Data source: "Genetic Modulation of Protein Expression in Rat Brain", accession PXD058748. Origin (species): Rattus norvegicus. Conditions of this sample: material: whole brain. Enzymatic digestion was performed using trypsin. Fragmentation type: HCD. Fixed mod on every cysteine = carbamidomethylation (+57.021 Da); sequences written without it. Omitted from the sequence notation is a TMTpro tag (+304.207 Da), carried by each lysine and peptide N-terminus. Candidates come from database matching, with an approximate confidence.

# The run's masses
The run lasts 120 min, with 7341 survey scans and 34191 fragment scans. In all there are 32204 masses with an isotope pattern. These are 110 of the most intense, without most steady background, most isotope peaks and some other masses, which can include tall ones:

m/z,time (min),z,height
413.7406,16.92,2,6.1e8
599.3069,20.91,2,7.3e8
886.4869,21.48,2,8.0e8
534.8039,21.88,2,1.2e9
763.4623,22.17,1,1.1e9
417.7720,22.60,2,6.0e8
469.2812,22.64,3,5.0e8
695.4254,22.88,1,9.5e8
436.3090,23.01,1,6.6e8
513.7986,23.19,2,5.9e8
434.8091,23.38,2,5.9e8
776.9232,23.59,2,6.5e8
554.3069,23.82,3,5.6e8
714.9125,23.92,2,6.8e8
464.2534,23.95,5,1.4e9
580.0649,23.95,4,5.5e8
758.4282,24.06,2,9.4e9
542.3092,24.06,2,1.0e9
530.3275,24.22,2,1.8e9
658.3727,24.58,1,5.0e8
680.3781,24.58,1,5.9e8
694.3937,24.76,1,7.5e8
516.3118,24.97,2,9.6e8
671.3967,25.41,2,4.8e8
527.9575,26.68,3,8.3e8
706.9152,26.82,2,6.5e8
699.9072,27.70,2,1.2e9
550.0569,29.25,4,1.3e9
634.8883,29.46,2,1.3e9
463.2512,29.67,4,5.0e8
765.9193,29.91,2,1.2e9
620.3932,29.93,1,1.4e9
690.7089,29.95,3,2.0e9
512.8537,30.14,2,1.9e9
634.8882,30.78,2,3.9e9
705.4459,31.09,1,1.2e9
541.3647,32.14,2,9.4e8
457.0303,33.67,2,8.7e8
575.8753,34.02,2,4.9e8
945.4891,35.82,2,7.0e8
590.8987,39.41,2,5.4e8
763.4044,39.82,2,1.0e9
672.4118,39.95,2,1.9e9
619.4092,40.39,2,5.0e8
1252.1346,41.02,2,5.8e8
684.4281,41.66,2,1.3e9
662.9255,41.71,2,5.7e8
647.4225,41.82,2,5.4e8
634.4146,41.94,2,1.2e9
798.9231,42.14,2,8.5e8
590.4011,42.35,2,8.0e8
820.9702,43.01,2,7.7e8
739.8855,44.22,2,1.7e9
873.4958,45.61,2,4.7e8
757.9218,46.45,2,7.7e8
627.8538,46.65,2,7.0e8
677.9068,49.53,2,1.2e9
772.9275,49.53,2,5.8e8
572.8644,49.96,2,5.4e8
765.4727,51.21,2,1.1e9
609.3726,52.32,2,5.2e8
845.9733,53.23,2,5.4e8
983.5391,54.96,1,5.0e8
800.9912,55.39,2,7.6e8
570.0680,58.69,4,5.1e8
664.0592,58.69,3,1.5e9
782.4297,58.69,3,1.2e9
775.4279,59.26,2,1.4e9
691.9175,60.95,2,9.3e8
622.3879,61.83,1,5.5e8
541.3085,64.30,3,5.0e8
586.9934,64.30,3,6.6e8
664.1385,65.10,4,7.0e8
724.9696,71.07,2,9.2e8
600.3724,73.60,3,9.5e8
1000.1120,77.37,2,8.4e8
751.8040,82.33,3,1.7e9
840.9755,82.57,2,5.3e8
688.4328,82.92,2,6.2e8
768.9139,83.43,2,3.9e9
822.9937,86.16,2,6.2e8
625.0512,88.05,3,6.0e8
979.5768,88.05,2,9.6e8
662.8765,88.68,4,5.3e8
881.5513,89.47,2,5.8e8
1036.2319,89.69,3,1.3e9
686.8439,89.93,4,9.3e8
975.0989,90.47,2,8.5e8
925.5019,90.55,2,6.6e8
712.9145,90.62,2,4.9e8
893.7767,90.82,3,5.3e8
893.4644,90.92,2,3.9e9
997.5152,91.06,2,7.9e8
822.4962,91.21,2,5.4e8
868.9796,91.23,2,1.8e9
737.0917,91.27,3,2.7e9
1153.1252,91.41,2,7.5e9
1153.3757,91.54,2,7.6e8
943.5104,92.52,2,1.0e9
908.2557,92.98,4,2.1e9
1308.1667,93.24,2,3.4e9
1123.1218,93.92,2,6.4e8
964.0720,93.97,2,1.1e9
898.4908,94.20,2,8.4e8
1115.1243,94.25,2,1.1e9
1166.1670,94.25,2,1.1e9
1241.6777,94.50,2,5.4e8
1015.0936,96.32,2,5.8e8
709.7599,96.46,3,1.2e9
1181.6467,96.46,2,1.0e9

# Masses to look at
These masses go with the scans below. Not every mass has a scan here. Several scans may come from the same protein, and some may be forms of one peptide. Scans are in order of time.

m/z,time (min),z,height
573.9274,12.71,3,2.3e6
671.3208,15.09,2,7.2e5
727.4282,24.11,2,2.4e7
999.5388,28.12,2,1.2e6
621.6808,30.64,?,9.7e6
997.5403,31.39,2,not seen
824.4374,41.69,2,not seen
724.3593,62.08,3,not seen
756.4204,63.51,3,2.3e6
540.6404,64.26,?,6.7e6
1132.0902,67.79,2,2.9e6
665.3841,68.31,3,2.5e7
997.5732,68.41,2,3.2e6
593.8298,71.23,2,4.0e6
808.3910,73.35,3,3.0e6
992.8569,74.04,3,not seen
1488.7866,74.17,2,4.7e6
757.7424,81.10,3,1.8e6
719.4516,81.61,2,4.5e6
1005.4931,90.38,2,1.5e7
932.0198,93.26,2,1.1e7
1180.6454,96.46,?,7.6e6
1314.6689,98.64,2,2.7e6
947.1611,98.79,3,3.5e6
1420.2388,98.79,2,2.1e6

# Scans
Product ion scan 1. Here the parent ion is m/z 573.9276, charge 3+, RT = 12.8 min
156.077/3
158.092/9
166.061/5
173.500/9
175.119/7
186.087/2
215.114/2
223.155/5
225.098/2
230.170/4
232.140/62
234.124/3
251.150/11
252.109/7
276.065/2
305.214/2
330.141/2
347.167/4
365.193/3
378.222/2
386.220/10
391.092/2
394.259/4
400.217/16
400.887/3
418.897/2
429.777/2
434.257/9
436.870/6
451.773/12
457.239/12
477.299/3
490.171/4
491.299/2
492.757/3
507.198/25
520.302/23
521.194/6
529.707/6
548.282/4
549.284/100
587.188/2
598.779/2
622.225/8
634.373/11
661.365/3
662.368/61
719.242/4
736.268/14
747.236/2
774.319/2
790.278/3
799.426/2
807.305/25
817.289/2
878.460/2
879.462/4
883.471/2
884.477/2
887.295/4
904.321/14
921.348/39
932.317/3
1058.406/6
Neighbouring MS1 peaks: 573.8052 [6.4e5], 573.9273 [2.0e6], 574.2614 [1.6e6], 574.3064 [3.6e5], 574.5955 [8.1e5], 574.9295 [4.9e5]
Putative IDs:
1. EDLHNANDCDGR 99%
Identified fragments: [(158.09, "y1-NH3"), (175.12, "y1"), (186.09, "NA internal"), (215.11, "y2-NH3"), (223.16, "LH-CO internal"), (232.14, "y2"), (251.15, "LH internal"), (252.11, "HN internal"), (276.07, "DC internal"), (305.21, "intact tag"), (330.14, "y3-NH3"), (347.17, "y3"), (365.19, "LHN internal"), (391.09, "DCD internal"), (400.22, "b4^2+"), (434.26, "b1"), (457.24, "b5^2+"), (490.17, "y4-NH3"), (492.76, "b6^2+"), (507.20, "y4"), (521.19, "y9-NH3^2+"), (529.71, "y9^2+"), (549.28, "b2"), (598.78, "b8-NH3^2+"), (622.23, "y5"), (634.37, "a3"), (662.37, "b3"), (719.24, "y6-NH3"), (736.27, "y6"), (790.28, "y7-NH3"), (799.43, "b4"), (807.31, "y7"), (904.32, "y8-NH3"), (921.35, "y8"), (1058.41, "y9")]

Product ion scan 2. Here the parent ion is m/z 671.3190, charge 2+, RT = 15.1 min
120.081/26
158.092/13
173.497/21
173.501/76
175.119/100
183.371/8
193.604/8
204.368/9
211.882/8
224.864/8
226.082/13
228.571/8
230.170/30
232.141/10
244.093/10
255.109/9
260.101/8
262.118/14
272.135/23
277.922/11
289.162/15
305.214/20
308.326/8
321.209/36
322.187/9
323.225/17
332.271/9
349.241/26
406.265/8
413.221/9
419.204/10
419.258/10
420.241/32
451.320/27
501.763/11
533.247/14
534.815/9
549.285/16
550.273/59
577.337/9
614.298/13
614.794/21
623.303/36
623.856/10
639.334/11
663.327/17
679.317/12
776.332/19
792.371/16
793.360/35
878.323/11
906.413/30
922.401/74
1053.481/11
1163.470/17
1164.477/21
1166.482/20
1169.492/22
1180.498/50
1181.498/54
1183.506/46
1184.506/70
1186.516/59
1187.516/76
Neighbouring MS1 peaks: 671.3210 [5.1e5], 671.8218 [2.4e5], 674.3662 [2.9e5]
Putative IDs:
1. DENENFNR 99%
Identified fragments: [(120.08, "immonium F"), (158.09, "y1-NH3"), (175.12, "y1"), (272.14, "y2-NH3"), (289.16, "y2"), (305.21, "intact tag"), (419.20, "y3-NH3"), (420.24, "b1"), (533.25, "y4-NH3"), (549.29, "b2"), (550.27, "y4"), (663.33, "b3"), (679.32, "y5"), (776.33, "y6-NH3"), (792.37, "b4"), (793.36, "y6"), (906.41, "b5"), (922.40, "y7"), (1053.48, "b6")]

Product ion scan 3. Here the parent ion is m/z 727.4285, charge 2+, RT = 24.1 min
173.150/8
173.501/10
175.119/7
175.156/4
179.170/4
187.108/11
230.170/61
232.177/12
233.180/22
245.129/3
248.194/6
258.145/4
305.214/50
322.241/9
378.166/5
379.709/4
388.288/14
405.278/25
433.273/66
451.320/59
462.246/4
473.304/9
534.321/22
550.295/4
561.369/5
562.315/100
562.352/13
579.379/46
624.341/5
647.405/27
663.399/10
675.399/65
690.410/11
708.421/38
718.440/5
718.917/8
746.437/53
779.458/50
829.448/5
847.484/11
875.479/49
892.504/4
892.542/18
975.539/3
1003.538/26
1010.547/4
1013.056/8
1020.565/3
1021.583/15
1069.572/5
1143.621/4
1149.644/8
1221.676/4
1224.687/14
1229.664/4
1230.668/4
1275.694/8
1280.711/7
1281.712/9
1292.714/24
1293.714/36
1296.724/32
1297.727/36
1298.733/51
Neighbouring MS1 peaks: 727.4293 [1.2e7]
Putative IDs:
1. QELAEQK 55%
2. QEIAEQK 40%
The sequence fits with Ile and with Leu.
Identified fragments, assuming the first: [(305.21, "intact tag"), (405.28, "a1"), (433.27, "b1"), (451.32, "y1"), (534.32, "a2"), (561.37, "y2-H2O"), (562.32, "b2"), (562.35, "y2-NH3"), (579.38, "y2"), (647.41, "a3"), (675.40, "b3"), (690.41, "y3-H2O"), (708.42, "y3"), (718.44, "a4"), (718.92, "precursor-NH3^2+"), (746.44, "b4"), (779.46, "y4"), (847.48, "a5"), (875.48, "b5"), (892.54, "y5"), (975.54, "a6"), (1003.54, "b6"), (1021.58, "y6")]

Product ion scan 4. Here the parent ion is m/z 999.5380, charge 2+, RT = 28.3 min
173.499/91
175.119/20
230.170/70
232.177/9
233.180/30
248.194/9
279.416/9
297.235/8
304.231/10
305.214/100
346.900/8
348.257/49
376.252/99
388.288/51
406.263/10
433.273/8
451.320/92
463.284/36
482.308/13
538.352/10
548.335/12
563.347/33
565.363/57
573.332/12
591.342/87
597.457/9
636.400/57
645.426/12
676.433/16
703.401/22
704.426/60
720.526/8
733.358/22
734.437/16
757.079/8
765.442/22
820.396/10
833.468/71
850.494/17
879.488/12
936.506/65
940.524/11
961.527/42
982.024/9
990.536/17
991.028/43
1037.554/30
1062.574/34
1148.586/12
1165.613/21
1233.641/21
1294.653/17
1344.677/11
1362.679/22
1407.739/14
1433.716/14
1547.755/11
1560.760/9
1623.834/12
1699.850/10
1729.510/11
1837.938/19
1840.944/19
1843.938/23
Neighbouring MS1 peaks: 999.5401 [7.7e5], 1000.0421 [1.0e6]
Putative IDs:
1. ASQLEQTGNEANK 99%
Identified fragments: [(305.21, "intact tag"), (348.26, "a1"), (376.25, "b1"), (451.32, "y1"), (463.28, "b2"), (548.34, "y2-NH3"), (563.35, "a3"), (565.36, "y2"), (573.33, "b3-H2O"), (591.34, "b3"), (636.40, "y3"), (676.43, "a4"), (704.43, "b4"), (765.44, "y4"), (833.47, "b5"), (879.49, "y5"), (936.51, "y6"), (961.53, "b6"), (990.54, "precursor-H2O^2+"), (991.03, "precursor-NH3^2+"), (1037.55, "y7"), (1062.57, "b7"), (1148.59, "y8-NH3"), (1165.61, "y8"), (1233.64, "b9"), (1294.65, "y9"), (1344.68, "b10-H2O"), (1362.68, "b10"), (1407.74, "y10"), (1433.72, "b11"), (1547.76, "b12")]

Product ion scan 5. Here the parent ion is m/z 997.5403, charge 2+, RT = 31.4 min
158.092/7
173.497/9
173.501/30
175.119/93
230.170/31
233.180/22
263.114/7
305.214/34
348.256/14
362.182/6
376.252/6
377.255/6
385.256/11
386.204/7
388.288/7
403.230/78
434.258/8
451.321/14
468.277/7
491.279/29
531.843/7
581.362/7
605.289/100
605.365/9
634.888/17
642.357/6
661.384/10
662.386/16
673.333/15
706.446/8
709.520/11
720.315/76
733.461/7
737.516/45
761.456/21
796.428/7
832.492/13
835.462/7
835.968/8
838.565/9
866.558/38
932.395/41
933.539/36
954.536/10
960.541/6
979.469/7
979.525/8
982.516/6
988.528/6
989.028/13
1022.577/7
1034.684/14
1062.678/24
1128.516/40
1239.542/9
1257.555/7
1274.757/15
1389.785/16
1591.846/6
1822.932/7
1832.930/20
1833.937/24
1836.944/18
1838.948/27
Putative IDs:
1. KEPVPDDSDLDR 99%
Identified fragments: [(158.09, "y1-NH3"), (175.12, "y1"), (305.21, "intact tag"), (386.20, "y3-NH3"), (403.23, "y3"), (605.29, "y5"), (709.52, "a1"), (720.32, "y6"), (737.52, "b1"), (796.43, "b9^2+"), (838.57, "a2"), (866.56, "b2"), (932.40, "y8"), (988.53, "precursor-H2O^2+"), (989.03, "precursor-NH3^2+"), (1034.68, "a4"), (1062.68, "b4"), (1128.52, "y10"), (1239.54, "y11-H2O"), (1257.56, "y11"), (1274.76, "b6"), (1389.79, "b7"), (1591.85, "b9")]

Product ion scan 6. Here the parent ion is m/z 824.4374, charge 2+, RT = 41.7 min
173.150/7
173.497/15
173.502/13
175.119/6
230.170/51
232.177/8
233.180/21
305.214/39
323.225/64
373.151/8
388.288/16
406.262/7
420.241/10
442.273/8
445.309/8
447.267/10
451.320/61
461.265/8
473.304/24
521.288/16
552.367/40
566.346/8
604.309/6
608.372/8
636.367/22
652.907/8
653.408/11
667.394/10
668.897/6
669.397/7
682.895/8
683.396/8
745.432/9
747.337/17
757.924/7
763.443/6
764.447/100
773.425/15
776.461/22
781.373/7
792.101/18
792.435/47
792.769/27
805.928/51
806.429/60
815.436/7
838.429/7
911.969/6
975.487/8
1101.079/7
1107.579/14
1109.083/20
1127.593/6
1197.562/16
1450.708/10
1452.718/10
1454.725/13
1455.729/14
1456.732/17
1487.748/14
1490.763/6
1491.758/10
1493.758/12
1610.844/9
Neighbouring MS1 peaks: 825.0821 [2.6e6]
Putative IDs:
1. TDMESTLDK 90%
Identified fragments: [(305.21, "intact tag"), (406.26, "b1"), (451.32, "y1"), (521.29, "b2"), (566.35, "y2"), (781.37, "b4"), (815.44, "precursor-H2O^2+"), (1127.59, "y7"), (1197.56, "b8")]

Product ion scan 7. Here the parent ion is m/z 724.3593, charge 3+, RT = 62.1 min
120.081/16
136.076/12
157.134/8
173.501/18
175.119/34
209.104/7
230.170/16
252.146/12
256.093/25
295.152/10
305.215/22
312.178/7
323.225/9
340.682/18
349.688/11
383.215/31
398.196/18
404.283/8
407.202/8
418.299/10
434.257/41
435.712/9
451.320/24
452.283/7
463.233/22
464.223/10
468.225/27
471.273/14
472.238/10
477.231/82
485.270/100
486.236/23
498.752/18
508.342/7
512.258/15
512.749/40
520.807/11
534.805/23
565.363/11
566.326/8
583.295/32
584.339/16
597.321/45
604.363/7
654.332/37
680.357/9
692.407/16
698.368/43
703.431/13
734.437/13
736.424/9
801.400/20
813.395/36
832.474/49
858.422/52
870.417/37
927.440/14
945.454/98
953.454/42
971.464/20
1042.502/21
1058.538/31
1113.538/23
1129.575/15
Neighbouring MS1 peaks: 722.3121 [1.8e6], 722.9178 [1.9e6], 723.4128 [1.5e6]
Putative IDs:
1. EYTDGTAALSGFAAEAHR 99%
Identified fragments: [(120.08, "immonium F"), (136.08, "immonium Y"), (175.12, "y1"), (209.10, "AH internal"), (295.15, "y2-NH3"), (305.22, "intact tag"), (312.18, "y2"), (383.22, "y3"), (434.26, "b1"), (464.22, "y9-H2O^2+"), (512.26, "y4"), (583.30, "y5"), (597.32, "b2"), (654.33, "y6"), (680.36, "b3-H2O"), (698.37, "b3"), (801.40, "y7"), (813.40, "b4"), (858.42, "y8"), (870.42, "b5"), (927.44, "y9-H2O"), (945.45, "y9"), (953.45, "b6-H2O"), (971.46, "b6"), (1042.50, "b7"), (1058.54, "y10"), (1113.54, "b8"), (1129.58, "y11")]

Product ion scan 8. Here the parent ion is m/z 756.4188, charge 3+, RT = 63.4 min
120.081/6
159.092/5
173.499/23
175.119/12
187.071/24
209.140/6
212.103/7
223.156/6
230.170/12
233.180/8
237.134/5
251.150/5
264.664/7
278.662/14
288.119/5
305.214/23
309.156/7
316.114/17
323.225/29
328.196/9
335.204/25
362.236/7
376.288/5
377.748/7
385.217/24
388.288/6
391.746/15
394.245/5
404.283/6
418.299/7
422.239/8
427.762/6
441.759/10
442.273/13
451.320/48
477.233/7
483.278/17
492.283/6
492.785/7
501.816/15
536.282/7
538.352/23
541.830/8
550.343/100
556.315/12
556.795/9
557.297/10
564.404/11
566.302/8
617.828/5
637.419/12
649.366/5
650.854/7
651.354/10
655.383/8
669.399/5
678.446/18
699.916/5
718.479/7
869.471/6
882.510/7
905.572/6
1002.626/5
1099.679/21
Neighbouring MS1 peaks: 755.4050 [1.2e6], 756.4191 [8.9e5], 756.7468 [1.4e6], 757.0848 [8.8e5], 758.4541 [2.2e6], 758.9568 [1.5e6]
Putative IDs:
1. GGHVNLTM(ox)LGAMQVSK 98%
Identified fragments: [(278.66, "b3^2+"), (305.21, "intact tag"), (328.20, "b4^2+"), (362.24, "b1"), (385.22, "b5^2+"), (441.76, "b6^2+"), (451.32, "y1"), (483.28, "b7-H2O^2+"), (492.28, "b7^2+"), (538.35, "y2"), (556.32, "b3"), (556.80, "b8-H2O^2+"), (557.30, "b8-H2O^2+ M+1"), (637.42, "y3"), (650.85, "b10^2+"), (651.35, "b10^2+ M+1"), (655.38, "b4"), (882.51, "b6")]

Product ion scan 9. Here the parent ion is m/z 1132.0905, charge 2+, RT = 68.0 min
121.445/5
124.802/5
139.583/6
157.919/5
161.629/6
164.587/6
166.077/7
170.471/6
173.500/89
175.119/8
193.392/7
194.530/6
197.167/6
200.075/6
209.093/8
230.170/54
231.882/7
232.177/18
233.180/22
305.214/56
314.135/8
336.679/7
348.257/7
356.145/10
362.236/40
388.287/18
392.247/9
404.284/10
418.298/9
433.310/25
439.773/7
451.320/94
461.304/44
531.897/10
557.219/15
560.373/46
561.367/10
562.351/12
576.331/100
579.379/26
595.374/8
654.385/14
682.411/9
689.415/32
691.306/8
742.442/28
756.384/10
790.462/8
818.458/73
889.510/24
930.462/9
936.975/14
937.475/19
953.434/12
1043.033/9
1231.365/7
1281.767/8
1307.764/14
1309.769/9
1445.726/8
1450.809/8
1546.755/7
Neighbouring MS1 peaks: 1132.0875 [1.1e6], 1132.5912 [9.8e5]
Putative IDs:
1. GVDLEPTDQDFYQK 99%
Identified fragments: [(305.21, "intact tag"), (314.14, "PTD internal"), (362.24, "b1"), (433.31, "a2"), (451.32, "y1"), (461.30, "b2"), (557.22, "PTDQD internal"), (561.37, "y2-H2O"), (562.35, "y2-NH3"), (576.33, "b3"), (579.38, "y2"), (689.42, "b4"), (742.44, "y3"), (790.46, "a5"), (818.46, "b5"), (889.51, "y4"), (1445.73, "y9")]

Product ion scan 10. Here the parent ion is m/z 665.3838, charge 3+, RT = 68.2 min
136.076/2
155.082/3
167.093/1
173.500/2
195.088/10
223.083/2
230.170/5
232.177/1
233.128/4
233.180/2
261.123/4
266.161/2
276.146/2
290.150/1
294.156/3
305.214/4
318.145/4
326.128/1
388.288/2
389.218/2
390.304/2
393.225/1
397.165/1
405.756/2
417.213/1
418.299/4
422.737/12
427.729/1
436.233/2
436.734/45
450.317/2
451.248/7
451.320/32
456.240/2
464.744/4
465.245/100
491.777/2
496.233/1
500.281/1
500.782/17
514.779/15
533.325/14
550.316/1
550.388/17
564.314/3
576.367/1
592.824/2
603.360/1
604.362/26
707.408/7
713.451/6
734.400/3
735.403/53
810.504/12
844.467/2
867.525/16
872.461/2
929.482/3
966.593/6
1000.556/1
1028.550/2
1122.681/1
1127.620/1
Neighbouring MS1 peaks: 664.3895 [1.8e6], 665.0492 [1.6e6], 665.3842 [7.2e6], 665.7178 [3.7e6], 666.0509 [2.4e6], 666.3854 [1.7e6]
Putative IDs:
1. IDAMHGVVGPYVK 99%
Identified fragments: [(136.08, "immonium Y"), (155.08, "GP internal"), (167.09, "HG-CO internal"), (195.09, "HG internal"), (233.13, "PY-CO internal"), (261.12, "PY internal"), (294.16, "HGV internal"), (305.21, "intact tag"), (318.15, "GPY internal"), (326.13, "MHG internal"), (390.30, "a1"), (393.23, "HGVV internal"), (397.17, "AMHG internal"), (405.76, "y4^2+"), (417.21, "VGPY internal"), (418.30, "b1"), (427.73, "b5-H2O^2+"), (436.73, "b5^2+"), (451.32, "y1"), (456.24, "b6-H2O^2+"), (465.25, "b6^2+"), (514.78, "b7^2+"), (533.33, "b2"), (550.39, "y2"), (564.31, "b8^2+"), (576.37, "a3"), (592.82, "b9^2+"), (604.36, "b3"), (707.41, "a4"), (713.45, "y3"), (735.40, "b4"), (810.50, "y4"), (844.47, "a5"), (867.53, "y5"), (872.46, "b5"), (929.48, "b6"), (966.59, "y6"), (1000.56, "a7"), (1028.55, "b7"), (1122.68, "y8"), (1127.62, "b8")]

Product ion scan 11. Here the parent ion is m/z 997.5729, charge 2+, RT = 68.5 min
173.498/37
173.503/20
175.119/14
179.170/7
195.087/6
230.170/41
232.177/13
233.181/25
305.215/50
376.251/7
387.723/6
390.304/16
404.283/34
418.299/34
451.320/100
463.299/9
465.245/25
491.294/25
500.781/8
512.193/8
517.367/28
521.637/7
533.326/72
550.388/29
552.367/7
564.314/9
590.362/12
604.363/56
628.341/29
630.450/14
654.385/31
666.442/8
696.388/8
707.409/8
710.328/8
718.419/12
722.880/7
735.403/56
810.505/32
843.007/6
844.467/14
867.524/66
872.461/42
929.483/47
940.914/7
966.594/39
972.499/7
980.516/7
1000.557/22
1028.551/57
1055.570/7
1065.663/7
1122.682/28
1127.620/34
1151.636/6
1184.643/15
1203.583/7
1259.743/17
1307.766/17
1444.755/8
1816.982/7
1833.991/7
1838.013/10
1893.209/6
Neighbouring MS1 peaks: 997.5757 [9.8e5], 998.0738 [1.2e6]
The same neutral mass as scan 10, at another charge and at about the same time. Shared peaks include that scan's b8, b8^2+, y1, y2, y4, y5, y6 and y8.
Putative IDs:
1. IDAMHGVVGPYVK 99%
Identified fragments: [(195.09, "HG internal"), (305.22, "intact tag"), (390.30, "a1"), (418.30, "b1"), (451.32, "y1"), (465.25, "b6^2+"), (533.33, "b2"), (550.39, "y2"), (564.31, "b8^2+"), (604.36, "b3"), (707.41, "a4"), (722.88, "b11^2+"), (735.40, "b4"), (810.51, "y4"), (844.47, "a5"), (867.52, "y5"), (872.46, "b5"), (929.48, "b6"), (966.59, "y6"), (1000.56, "a7"), (1028.55, "b7"), (1065.66, "y7"), (1122.68, "y8"), (1127.62, "b8"), (1184.64, "b9"), (1259.74, "y9"), (1444.76, "b11")]

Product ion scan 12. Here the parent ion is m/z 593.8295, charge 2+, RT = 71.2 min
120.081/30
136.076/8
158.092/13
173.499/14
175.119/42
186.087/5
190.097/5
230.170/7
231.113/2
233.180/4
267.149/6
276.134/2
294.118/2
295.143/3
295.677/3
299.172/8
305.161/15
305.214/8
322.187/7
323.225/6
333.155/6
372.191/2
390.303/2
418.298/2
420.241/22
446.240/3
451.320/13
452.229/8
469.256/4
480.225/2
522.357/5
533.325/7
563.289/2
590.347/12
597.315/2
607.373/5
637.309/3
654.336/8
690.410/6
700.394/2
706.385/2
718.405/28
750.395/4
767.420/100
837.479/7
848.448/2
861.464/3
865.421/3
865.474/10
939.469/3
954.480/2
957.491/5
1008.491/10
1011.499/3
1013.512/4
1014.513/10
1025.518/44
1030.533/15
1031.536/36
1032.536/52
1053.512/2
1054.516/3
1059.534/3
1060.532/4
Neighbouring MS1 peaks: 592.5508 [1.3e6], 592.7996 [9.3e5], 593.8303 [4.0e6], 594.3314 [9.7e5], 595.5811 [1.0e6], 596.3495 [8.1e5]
Putative IDs:
1. DVAQFFR 95%
Identified fragments: [(120.08, "immonium F"), (158.09, "y1-NH3"), (175.12, "y1"), (267.15, "FF-CO internal"), (276.13, "QF internal"), (295.14, "FF internal"), (299.17, "VAQ internal"), (305.16, "y2-NH3"), (305.21, "intact tag"), (322.19, "y2"), (420.24, "b1"), (446.24, "VAQF internal"), (452.23, "y3-NH3"), (469.26, "y3"), (590.35, "b3"), (597.32, "y4"), (690.41, "a4"), (700.39, "b4-H2O"), (718.41, "b4"), (750.40, "y6-NH3"), (767.42, "y6"), (837.48, "a5"), (848.45, "b5-NH3"), (865.47, "b5")]

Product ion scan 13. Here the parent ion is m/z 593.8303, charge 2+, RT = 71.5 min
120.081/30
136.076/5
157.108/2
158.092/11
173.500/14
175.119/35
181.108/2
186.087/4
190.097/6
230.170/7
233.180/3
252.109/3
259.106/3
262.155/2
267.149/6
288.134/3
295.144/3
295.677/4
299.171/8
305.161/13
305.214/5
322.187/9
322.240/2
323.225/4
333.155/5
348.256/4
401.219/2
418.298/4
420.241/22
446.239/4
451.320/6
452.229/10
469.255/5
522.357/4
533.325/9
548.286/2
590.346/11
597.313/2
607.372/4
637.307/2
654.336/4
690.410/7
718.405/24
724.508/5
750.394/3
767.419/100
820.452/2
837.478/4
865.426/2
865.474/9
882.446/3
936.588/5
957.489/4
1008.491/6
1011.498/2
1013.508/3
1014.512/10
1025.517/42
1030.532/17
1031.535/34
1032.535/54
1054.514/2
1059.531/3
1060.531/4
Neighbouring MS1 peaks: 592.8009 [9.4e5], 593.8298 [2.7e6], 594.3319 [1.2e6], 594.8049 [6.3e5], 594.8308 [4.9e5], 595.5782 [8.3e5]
Same precursor as scan 12 and at about the same time. Shared peaks include that scan's b3, b4, b5, y1, y2, y3, y4 and y6.
Putative IDs:
1. DVAQFFR 90%
Identified fragments: [(120.08, "immonium F"), (157.11, "y1-H2O"), (158.09, "y1-NH3"), (175.12, "y1"), (267.15, "FF-CO internal"), (295.14, "FF internal"), (299.17, "VAQ internal"), (305.16, "y2-NH3"), (305.21, "intact tag"), (322.19, "y2"), (420.24, "b1"), (446.24, "VAQF internal"), (452.23, "y3-NH3"), (469.26, "y3"), (590.35, "b3"), (597.31, "y4"), (690.41, "a4"), (718.41, "b4"), (750.39, "y6-NH3"), (767.42, "y6"), (837.48, "a5"), (865.47, "b5")]

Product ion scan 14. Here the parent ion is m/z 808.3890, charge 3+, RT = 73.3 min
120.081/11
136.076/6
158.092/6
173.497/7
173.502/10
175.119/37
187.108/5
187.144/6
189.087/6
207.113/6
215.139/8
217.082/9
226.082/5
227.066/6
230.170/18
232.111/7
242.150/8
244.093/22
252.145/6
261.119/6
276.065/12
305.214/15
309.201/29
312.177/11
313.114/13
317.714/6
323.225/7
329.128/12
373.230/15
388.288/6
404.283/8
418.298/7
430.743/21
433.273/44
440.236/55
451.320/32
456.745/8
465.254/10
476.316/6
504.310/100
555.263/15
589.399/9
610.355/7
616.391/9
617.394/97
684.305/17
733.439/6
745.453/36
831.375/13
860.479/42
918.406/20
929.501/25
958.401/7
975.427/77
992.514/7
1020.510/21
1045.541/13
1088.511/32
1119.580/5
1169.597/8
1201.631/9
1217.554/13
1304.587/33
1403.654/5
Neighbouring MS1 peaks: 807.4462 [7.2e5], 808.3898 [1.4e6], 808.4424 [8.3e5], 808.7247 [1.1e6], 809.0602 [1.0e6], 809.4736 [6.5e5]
Putative IDs:
1. QALQDCVSELGSFEDQHR 99%
Identified fragments: [(120.08, "immonium F"), (158.09, "y1-NH3"), (175.12, "y1"), (187.11, "VS internal"), (189.09, "SE-CO internal"), (217.08, "SE internal"), (242.15, "LQ internal"), (244.09, "QD internal"), (276.07, "DC internal"), (305.21, "intact tag"), (312.18, "y2"), (433.27, "b1"), (440.24, "y3"), (476.32, "a2"), (504.31, "b2"), (555.26, "y4"), (589.40, "a3"), (617.39, "b3"), (684.31, "y5"), (745.45, "b4"), (831.38, "y6"), (860.48, "b5"), (918.41, "y7"), (958.40, "y8-NH3"), (975.43, "y8"), (992.51, "a6"), (1020.51, "b6"), (1088.51, "y9"), (1119.58, "b7"), (1217.55, "y10"), (1304.59, "y11"), (1403.65, "y12")]

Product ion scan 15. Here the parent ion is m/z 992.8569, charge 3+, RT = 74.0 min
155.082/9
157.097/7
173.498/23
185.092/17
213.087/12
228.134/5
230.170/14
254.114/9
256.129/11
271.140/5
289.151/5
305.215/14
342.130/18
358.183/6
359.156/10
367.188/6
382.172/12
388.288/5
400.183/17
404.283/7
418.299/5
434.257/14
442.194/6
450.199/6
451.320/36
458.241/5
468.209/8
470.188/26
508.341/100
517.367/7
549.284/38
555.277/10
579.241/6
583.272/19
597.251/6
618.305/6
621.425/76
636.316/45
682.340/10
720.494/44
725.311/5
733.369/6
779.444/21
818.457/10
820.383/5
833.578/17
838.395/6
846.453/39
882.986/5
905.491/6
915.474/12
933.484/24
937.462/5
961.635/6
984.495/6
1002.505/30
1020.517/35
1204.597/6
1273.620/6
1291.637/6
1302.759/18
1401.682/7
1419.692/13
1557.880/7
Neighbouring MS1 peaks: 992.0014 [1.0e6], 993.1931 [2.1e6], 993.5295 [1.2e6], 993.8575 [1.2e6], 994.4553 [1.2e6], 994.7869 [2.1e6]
Putative IDs:
1. EDSPLSSPSSQPGTPDEQLVLGK 99%
Identified fragments: [(155.08, "PG internal"), (157.10, "SP-CO internal"), (185.09, "SP internal"), (213.09, "PD internal"), (256.13, "PGT internal"), (305.22, "intact tag"), (342.13, "PDE internal"), (359.16, "SSPS internal"), (400.18, "PSSQ internal"), (434.26, "b1"), (451.32, "y1"), (468.21, "PGTPD internal"), (470.19, "PDEQ internal"), (508.34, "y2"), (549.28, "b2"), (583.27, "PDEQL internal"), (597.25, "PGTPDE internal"), (618.31, "b3-H2O"), (621.43, "y3"), (636.32, "b3"), (682.34, "PDEQLV internal"), (720.49, "y4"), (733.37, "b4"), (779.44, "y12^2+"), (818.46, "a5"), (833.58, "y5"), (846.45, "b5"), (905.49, "a6"), (915.47, "b6-H2O"), (933.48, "b6"), (961.64, "y6"), (1002.51, "b7-H2O"), (1020.52, "b7"), (1204.60, "b9"), (1273.62, "b10-H2O"), (1291.64, "b10"), (1302.76, "y9"), (1401.68, "b11-H2O"), (1419.69, "b11"), (1557.88, "y12")]

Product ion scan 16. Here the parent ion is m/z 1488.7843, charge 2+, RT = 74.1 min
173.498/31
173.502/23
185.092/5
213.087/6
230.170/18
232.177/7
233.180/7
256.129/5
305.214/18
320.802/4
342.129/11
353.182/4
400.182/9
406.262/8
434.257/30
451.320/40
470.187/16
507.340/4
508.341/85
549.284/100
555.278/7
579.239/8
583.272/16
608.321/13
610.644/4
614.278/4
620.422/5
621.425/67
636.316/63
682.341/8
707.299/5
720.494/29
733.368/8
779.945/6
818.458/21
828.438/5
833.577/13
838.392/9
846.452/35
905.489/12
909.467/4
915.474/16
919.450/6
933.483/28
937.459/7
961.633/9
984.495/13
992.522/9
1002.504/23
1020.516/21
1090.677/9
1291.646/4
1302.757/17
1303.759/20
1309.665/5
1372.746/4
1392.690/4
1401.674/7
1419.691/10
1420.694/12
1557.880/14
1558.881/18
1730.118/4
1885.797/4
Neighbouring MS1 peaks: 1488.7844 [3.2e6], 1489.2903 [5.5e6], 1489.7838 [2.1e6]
Same neutral mass as scan 15, in a different charge state and at about the same time. Recurring here: that scan's y1, y2, y3, y4, y5, y6, y9 and y12.
Putative IDs:
1. EDSPLSSPSSQPGTPDEQLVLGK 99%
Identified fragments: [(185.09, "SP internal"), (213.09, "PD internal"), (256.13, "PGT internal"), (305.21, "intact tag"), (342.13, "PDE internal"), (353.18, "PGTP internal"), (400.18, "PSSQ internal"), (406.26, "a1"), (434.26, "b1"), (451.32, "y1"), (470.19, "PDEQ internal"), (508.34, "y2"), (549.28, "b2"), (583.27, "PDEQL internal"), (608.32, "a3"), (621.43, "y3"), (636.32, "b3"), (682.34, "PDEQLV internal"), (720.49, "y4"), (733.37, "b4"), (818.46, "a5"), (828.44, "b5-H2O"), (833.58, "y5"), (846.45, "b5"), (905.49, "a6"), (915.47, "b6-H2O"), (933.48, "b6"), (961.63, "y6"), (992.52, "a7"), (1002.50, "b7-H2O"), (1020.52, "b7"), (1090.68, "y7"), (1302.76, "y9"), (1303.76, "y9 M+1"), (1401.67, "b11-H2O"), (1419.69, "b11"), (1420.69, "b11 M+1"), (1557.88, "y12"), (1558.88, "y12 M+1")]

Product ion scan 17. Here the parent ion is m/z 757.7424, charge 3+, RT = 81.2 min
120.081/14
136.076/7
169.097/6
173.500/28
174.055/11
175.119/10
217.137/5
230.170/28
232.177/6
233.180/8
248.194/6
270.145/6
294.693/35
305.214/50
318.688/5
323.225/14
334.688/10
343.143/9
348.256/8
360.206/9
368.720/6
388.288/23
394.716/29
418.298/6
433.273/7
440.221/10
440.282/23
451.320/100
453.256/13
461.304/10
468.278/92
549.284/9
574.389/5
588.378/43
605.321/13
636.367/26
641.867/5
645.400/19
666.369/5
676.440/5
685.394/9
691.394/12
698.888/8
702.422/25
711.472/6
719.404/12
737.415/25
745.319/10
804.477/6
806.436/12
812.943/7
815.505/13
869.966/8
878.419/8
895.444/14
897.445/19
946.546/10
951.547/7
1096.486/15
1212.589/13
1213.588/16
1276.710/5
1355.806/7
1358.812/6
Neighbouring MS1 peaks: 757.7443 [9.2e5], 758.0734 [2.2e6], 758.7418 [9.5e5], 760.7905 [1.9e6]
Putative IDs:
1. YPATCVTDIMLNHK 99%
Identified fragments: [(136.08, "immonium Y"), (169.10, "PA internal"), (270.15, "PAT internal"), (294.69, "y2^2+"), (305.21, "intact tag"), (440.28, "a1"), (451.32, "y1"), (468.28, "b1"), (588.38, "y2"), (636.37, "b3"), (685.39, "y3-NH3"), (702.42, "y3"), (719.40, "b4-H2O"), (737.42, "b4"), (815.51, "y4"), (897.45, "b5"), (946.55, "y5"), (1212.59, "b8"), (1213.59, "b8 M+1")]

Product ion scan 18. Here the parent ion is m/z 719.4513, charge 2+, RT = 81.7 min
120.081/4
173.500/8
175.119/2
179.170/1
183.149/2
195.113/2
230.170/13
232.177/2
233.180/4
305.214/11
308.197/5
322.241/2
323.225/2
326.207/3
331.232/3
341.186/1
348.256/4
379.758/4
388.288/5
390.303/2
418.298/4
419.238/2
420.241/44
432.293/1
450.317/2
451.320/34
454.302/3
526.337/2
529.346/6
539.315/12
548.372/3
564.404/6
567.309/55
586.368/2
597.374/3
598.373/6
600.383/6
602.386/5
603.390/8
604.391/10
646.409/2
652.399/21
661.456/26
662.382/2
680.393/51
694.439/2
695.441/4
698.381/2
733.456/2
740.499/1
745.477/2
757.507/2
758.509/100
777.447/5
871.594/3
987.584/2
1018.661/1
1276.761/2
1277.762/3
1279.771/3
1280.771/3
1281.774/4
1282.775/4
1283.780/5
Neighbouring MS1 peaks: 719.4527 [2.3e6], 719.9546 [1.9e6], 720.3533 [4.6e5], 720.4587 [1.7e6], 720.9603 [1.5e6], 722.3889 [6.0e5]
Putative IDs:
1. DFLPPLK 99%
Identified fragments: [(120.08, "immonium F"), (195.11, "PP internal"), (305.21, "intact tag"), (308.20, "LPP internal"), (379.76, "y4^2+"), (420.24, "b1"), (451.32, "y1"), (539.32, "a2"), (564.40, "y2"), (567.31, "b2"), (652.40, "a3"), (661.46, "y3"), (662.38, "b3-H2O"), (680.39, "b3"), (740.50, "y4-H2O"), (758.51, "y4"), (777.45, "b4"), (871.59, "y5"), (987.58, "b6"), (1018.66, "y6")]

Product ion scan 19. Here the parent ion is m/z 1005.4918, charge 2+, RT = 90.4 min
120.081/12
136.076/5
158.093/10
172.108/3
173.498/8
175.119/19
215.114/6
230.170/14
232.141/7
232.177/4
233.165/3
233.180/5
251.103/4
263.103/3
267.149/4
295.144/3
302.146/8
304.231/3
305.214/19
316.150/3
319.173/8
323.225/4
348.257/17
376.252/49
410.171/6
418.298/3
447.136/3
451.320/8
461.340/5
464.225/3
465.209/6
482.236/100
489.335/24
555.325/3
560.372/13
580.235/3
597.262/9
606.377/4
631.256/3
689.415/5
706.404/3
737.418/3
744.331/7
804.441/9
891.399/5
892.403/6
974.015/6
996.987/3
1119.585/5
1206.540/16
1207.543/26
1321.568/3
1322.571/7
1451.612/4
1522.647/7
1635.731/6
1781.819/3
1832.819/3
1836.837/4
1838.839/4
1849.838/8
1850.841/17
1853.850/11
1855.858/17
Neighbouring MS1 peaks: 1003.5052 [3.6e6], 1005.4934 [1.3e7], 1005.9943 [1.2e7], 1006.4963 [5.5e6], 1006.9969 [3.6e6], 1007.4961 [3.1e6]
Putative IDs:
1. ALAEDSDIFFDYSGR 99%
Identified fragments: [(120.08, "immonium F"), (136.08, "immonium Y"), (158.09, "y1-NH3"), (175.12, "y1"), (215.11, "y2-NH3"), (232.14, "y2"), (251.10, "YS internal"), (263.10, "FD internal"), (267.15, "FF-CO internal"), (295.14, "FF internal"), (302.15, "y3-NH3"), (305.21, "intact tag"), (316.15, "SDI internal"), (319.17, "y3"), (348.26, "a1"), (376.25, "b1"), (410.17, "FFD internal"), (447.14, "EDSD internal"), (461.34, "a2"), (464.23, "y4-H2O"), (465.21, "y4-NH3"), (482.24, "y4"), (489.34, "b2"), (560.37, "b3"), (580.24, "y5-NH3"), (597.26, "y5"), (689.42, "b4"), (744.33, "y6"), (804.44, "b5"), (891.40, "y7"), (996.99, "precursor-NH3^2+"), (1119.59, "b8"), (1206.54, "y10"), (1321.57, "y11")]

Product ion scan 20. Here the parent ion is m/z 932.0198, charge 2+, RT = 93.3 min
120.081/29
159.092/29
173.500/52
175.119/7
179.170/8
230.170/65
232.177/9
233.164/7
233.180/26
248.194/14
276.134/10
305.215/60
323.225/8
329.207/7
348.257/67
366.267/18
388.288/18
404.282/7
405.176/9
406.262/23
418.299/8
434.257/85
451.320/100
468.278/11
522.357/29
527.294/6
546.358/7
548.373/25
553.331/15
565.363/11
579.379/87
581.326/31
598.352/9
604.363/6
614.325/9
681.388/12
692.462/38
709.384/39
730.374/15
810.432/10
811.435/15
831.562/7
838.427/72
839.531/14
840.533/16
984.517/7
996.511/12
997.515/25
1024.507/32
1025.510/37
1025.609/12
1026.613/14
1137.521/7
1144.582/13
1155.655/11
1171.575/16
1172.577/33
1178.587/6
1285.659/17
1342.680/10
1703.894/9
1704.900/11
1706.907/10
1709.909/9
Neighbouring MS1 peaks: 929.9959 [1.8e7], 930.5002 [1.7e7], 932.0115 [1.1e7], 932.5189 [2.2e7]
Putative IDs:
1. EFQEWFLGAK 99%
Identified fragments: [(120.08, "immonium F"), (159.09, "immonium W"), (276.13, "FQ internal"), (305.22, "intact tag"), (405.18, "FQE internal"), (406.26, "a1"), (434.26, "b1"), (451.32, "y1"), (522.36, "y2"), (553.33, "a2"), (579.38, "y3"), (581.33, "b2"), (681.39, "a3"), (692.46, "y4"), (709.38, "b3"), (810.43, "a4"), (838.43, "b4"), (839.53, "y5"), (996.51, "a5"), (1024.51, "b5"), (1025.51, "b5 M+1"), (1025.61, "y6"), (1026.61, "y6 M+1"), (1171.58, "b6")]

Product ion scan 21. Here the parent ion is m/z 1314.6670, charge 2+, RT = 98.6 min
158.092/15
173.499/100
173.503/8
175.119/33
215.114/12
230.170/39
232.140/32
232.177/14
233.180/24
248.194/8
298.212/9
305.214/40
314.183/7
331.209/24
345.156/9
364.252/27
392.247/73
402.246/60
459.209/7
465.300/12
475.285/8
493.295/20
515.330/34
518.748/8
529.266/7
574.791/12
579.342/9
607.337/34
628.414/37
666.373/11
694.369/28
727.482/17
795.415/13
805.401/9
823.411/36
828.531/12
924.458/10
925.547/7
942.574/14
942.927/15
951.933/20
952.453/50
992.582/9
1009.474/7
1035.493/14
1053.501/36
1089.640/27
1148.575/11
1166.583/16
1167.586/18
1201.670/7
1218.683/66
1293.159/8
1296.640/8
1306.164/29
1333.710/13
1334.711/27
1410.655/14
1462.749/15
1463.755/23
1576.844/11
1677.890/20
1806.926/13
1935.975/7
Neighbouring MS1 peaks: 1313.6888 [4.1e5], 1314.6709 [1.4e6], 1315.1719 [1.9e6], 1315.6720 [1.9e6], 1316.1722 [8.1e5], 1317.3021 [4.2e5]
Putative IDs:
1. STNSEETIEDEFNTVLLAVGR 99%
Identified fragments: [(158.09, "y1-NH3"), (175.12, "y1"), (215.11, "y2-NH3"), (232.14, "y2"), (298.21, "LLA internal"), (305.21, "intact tag"), (314.18, "y3-NH3"), (331.21, "y3"), (364.25, "a1"), (392.25, "b1"), (402.25, "y4"), (459.21, "TIED internal"), (465.30, "a2"), (475.29, "b2-H2O"), (493.30, "b2"), (515.33, "y5"), (579.34, "a3"), (607.34, "b3"), (628.41, "y6"), (666.37, "a4"), (694.37, "b4"), (727.48, "y7"), (795.42, "a5"), (805.40, "b5-H2O"), (823.41, "b5"), (828.53, "y8"), (924.46, "a6"), (925.55, "y9-NH3"), (942.57, "y9"), (952.45, "b6"), (1035.49, "b7-H2O"), (1053.50, "b7"), (1089.64, "y10"), (1148.58, "b8-H2O"), (1166.58, "b8"), (1167.59, "b8 M+1"), (1218.68, "y11"), (1306.16, "precursor-NH3^2+"), (1333.71, "y12"), (1410.66, "b10"), (1462.75, "y13"), (1463.76, "y13 M+1")]

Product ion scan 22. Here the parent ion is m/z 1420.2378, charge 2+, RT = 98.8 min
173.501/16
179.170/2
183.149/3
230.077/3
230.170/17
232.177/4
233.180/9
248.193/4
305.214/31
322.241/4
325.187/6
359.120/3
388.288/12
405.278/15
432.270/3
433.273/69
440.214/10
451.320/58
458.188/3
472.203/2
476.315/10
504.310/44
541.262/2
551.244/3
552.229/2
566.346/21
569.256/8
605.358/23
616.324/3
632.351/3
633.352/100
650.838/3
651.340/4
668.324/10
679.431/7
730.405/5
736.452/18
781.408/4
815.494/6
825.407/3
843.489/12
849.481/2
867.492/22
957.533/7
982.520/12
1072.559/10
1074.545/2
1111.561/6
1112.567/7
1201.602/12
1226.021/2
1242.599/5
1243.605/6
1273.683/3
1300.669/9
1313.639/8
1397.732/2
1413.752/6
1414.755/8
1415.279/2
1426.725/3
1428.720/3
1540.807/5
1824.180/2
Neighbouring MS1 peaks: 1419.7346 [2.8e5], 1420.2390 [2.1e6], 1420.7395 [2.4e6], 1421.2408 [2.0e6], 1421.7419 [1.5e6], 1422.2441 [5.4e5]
Putative IDs:
1. QAEPLNDEVLLAMEDMGLDK 99%
Identified fragments: [(230.08, "ND internal"), (305.21, "intact tag"), (325.19, "PLN internal"), (359.12, "NDE internal"), (405.28, "a1"), (433.27, "b1"), (440.21, "PLND internal"), (451.32, "y1"), (458.19, "NDEV internal"), (472.20, "LNDE internal"), (476.32, "a2"), (504.31, "b2"), (566.35, "y2"), (569.26, "PLNDE internal"), (605.36, "a3"), (616.32, "b3-NH3"), (633.35, "b3"), (668.32, "PLNDEV internal"), (679.43, "y3"), (730.41, "b4"), (736.45, "y4"), (815.49, "a5"), (843.49, "b5"), (849.48, "y5-H2O"), (867.49, "y5"), (957.53, "b6"), (982.52, "y6"), (1072.56, "b7"), (1111.56, "y7"), (1112.57, "y7 M+1"), (1201.60, "b8"), (1242.60, "y8"), (1243.61, "y8 M+1"), (1300.67, "b9"), (1313.64, "y9"), (1413.75, "b10"), (1414.76, "b10 M+1"), (1426.73, "y10")]

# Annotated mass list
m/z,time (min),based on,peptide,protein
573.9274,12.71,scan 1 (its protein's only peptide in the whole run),EDLHNANDCDGR,Srpk1 (rests on one peptide)
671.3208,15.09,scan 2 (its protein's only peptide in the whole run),DENENFNR,Cxcr4 (rests on one peptide)
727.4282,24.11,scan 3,QELAEQK (I or L uncertain),Syne1
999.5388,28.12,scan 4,ASQLEQTGNEANK,Syne1
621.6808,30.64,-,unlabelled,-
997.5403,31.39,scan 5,KEPVPDDSDLDR,Dync1i1
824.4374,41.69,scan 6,TDMESTLDK,Syne1
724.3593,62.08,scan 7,EYTDGTAALSGFAAEAHR,Syne1
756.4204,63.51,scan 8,GGHVNLTM(ox)LGAMQVSK,Oxct1
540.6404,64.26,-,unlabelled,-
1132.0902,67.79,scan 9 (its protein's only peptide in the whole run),GVDLEPTDQDFYQK,Grk6 (rests on one peptide)
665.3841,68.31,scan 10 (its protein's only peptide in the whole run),IDAMHGVVGPYVK,Pgm1 (rests on one peptide)
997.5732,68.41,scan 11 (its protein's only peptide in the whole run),IDAMHGVVGPYVK,Pgm1 (rests on one peptide)
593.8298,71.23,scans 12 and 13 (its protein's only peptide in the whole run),DVAQFFR,Rtel1 (rests on one peptide)
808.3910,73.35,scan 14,QALQDCVSELGSFEDQHR,Syne1
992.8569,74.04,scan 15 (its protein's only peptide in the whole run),EDSPLSSPSSQPGTPDEQLVLGK,Ermn (rests on one peptide)
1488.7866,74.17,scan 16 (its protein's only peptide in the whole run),EDSPLSSPSSQPGTPDEQLVLGK,Ermn (rests on one peptide)
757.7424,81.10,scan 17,YPATCVTDIMLNHK,Sik3
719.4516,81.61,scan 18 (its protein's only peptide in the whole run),DFLPPLK,Zfp26 (rests on one peptide)
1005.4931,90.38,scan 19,ALAEDSDIFFDYSGR,Dync1i1
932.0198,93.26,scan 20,EFQEWFLGAK,Syne1
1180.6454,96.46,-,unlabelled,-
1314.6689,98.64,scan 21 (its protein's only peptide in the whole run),STNSEETIEDEFNTVLLAVGR,Txnrd1 (rests on one peptide)
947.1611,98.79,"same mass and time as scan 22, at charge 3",QAEPLNDEVLLAMEDMGLDK,Sik3
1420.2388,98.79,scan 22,QAEPLNDEVLLAMEDMGLDK,Sik3

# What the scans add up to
- Scans 3, 4, 6, 7, 14 and 20: 6 peptides of Spectrin repeat containing nuclear envelope protein 1 (Syne1, A0ABK0LEP2). These scans cover residues 702-719, 2157-2165, 2405-2414, 2496-2513, 5154-5166 and 6242-6248 of its 8820 residues.
- Scans 5 and 19: 2 peptides of Cytoplasmic dynein 1 intermediate chain 1 (Dync1i1, Q63100). These scans cover residues 43-54 and 242-256 of its 643 residues.
- Scans 17 and 22: 2 peptides of Serine/threonine-protein kinase SIK3 (Sik3, M0RD40). These scans cover residues 341-360 and 1343-1356 of its 1369 residues.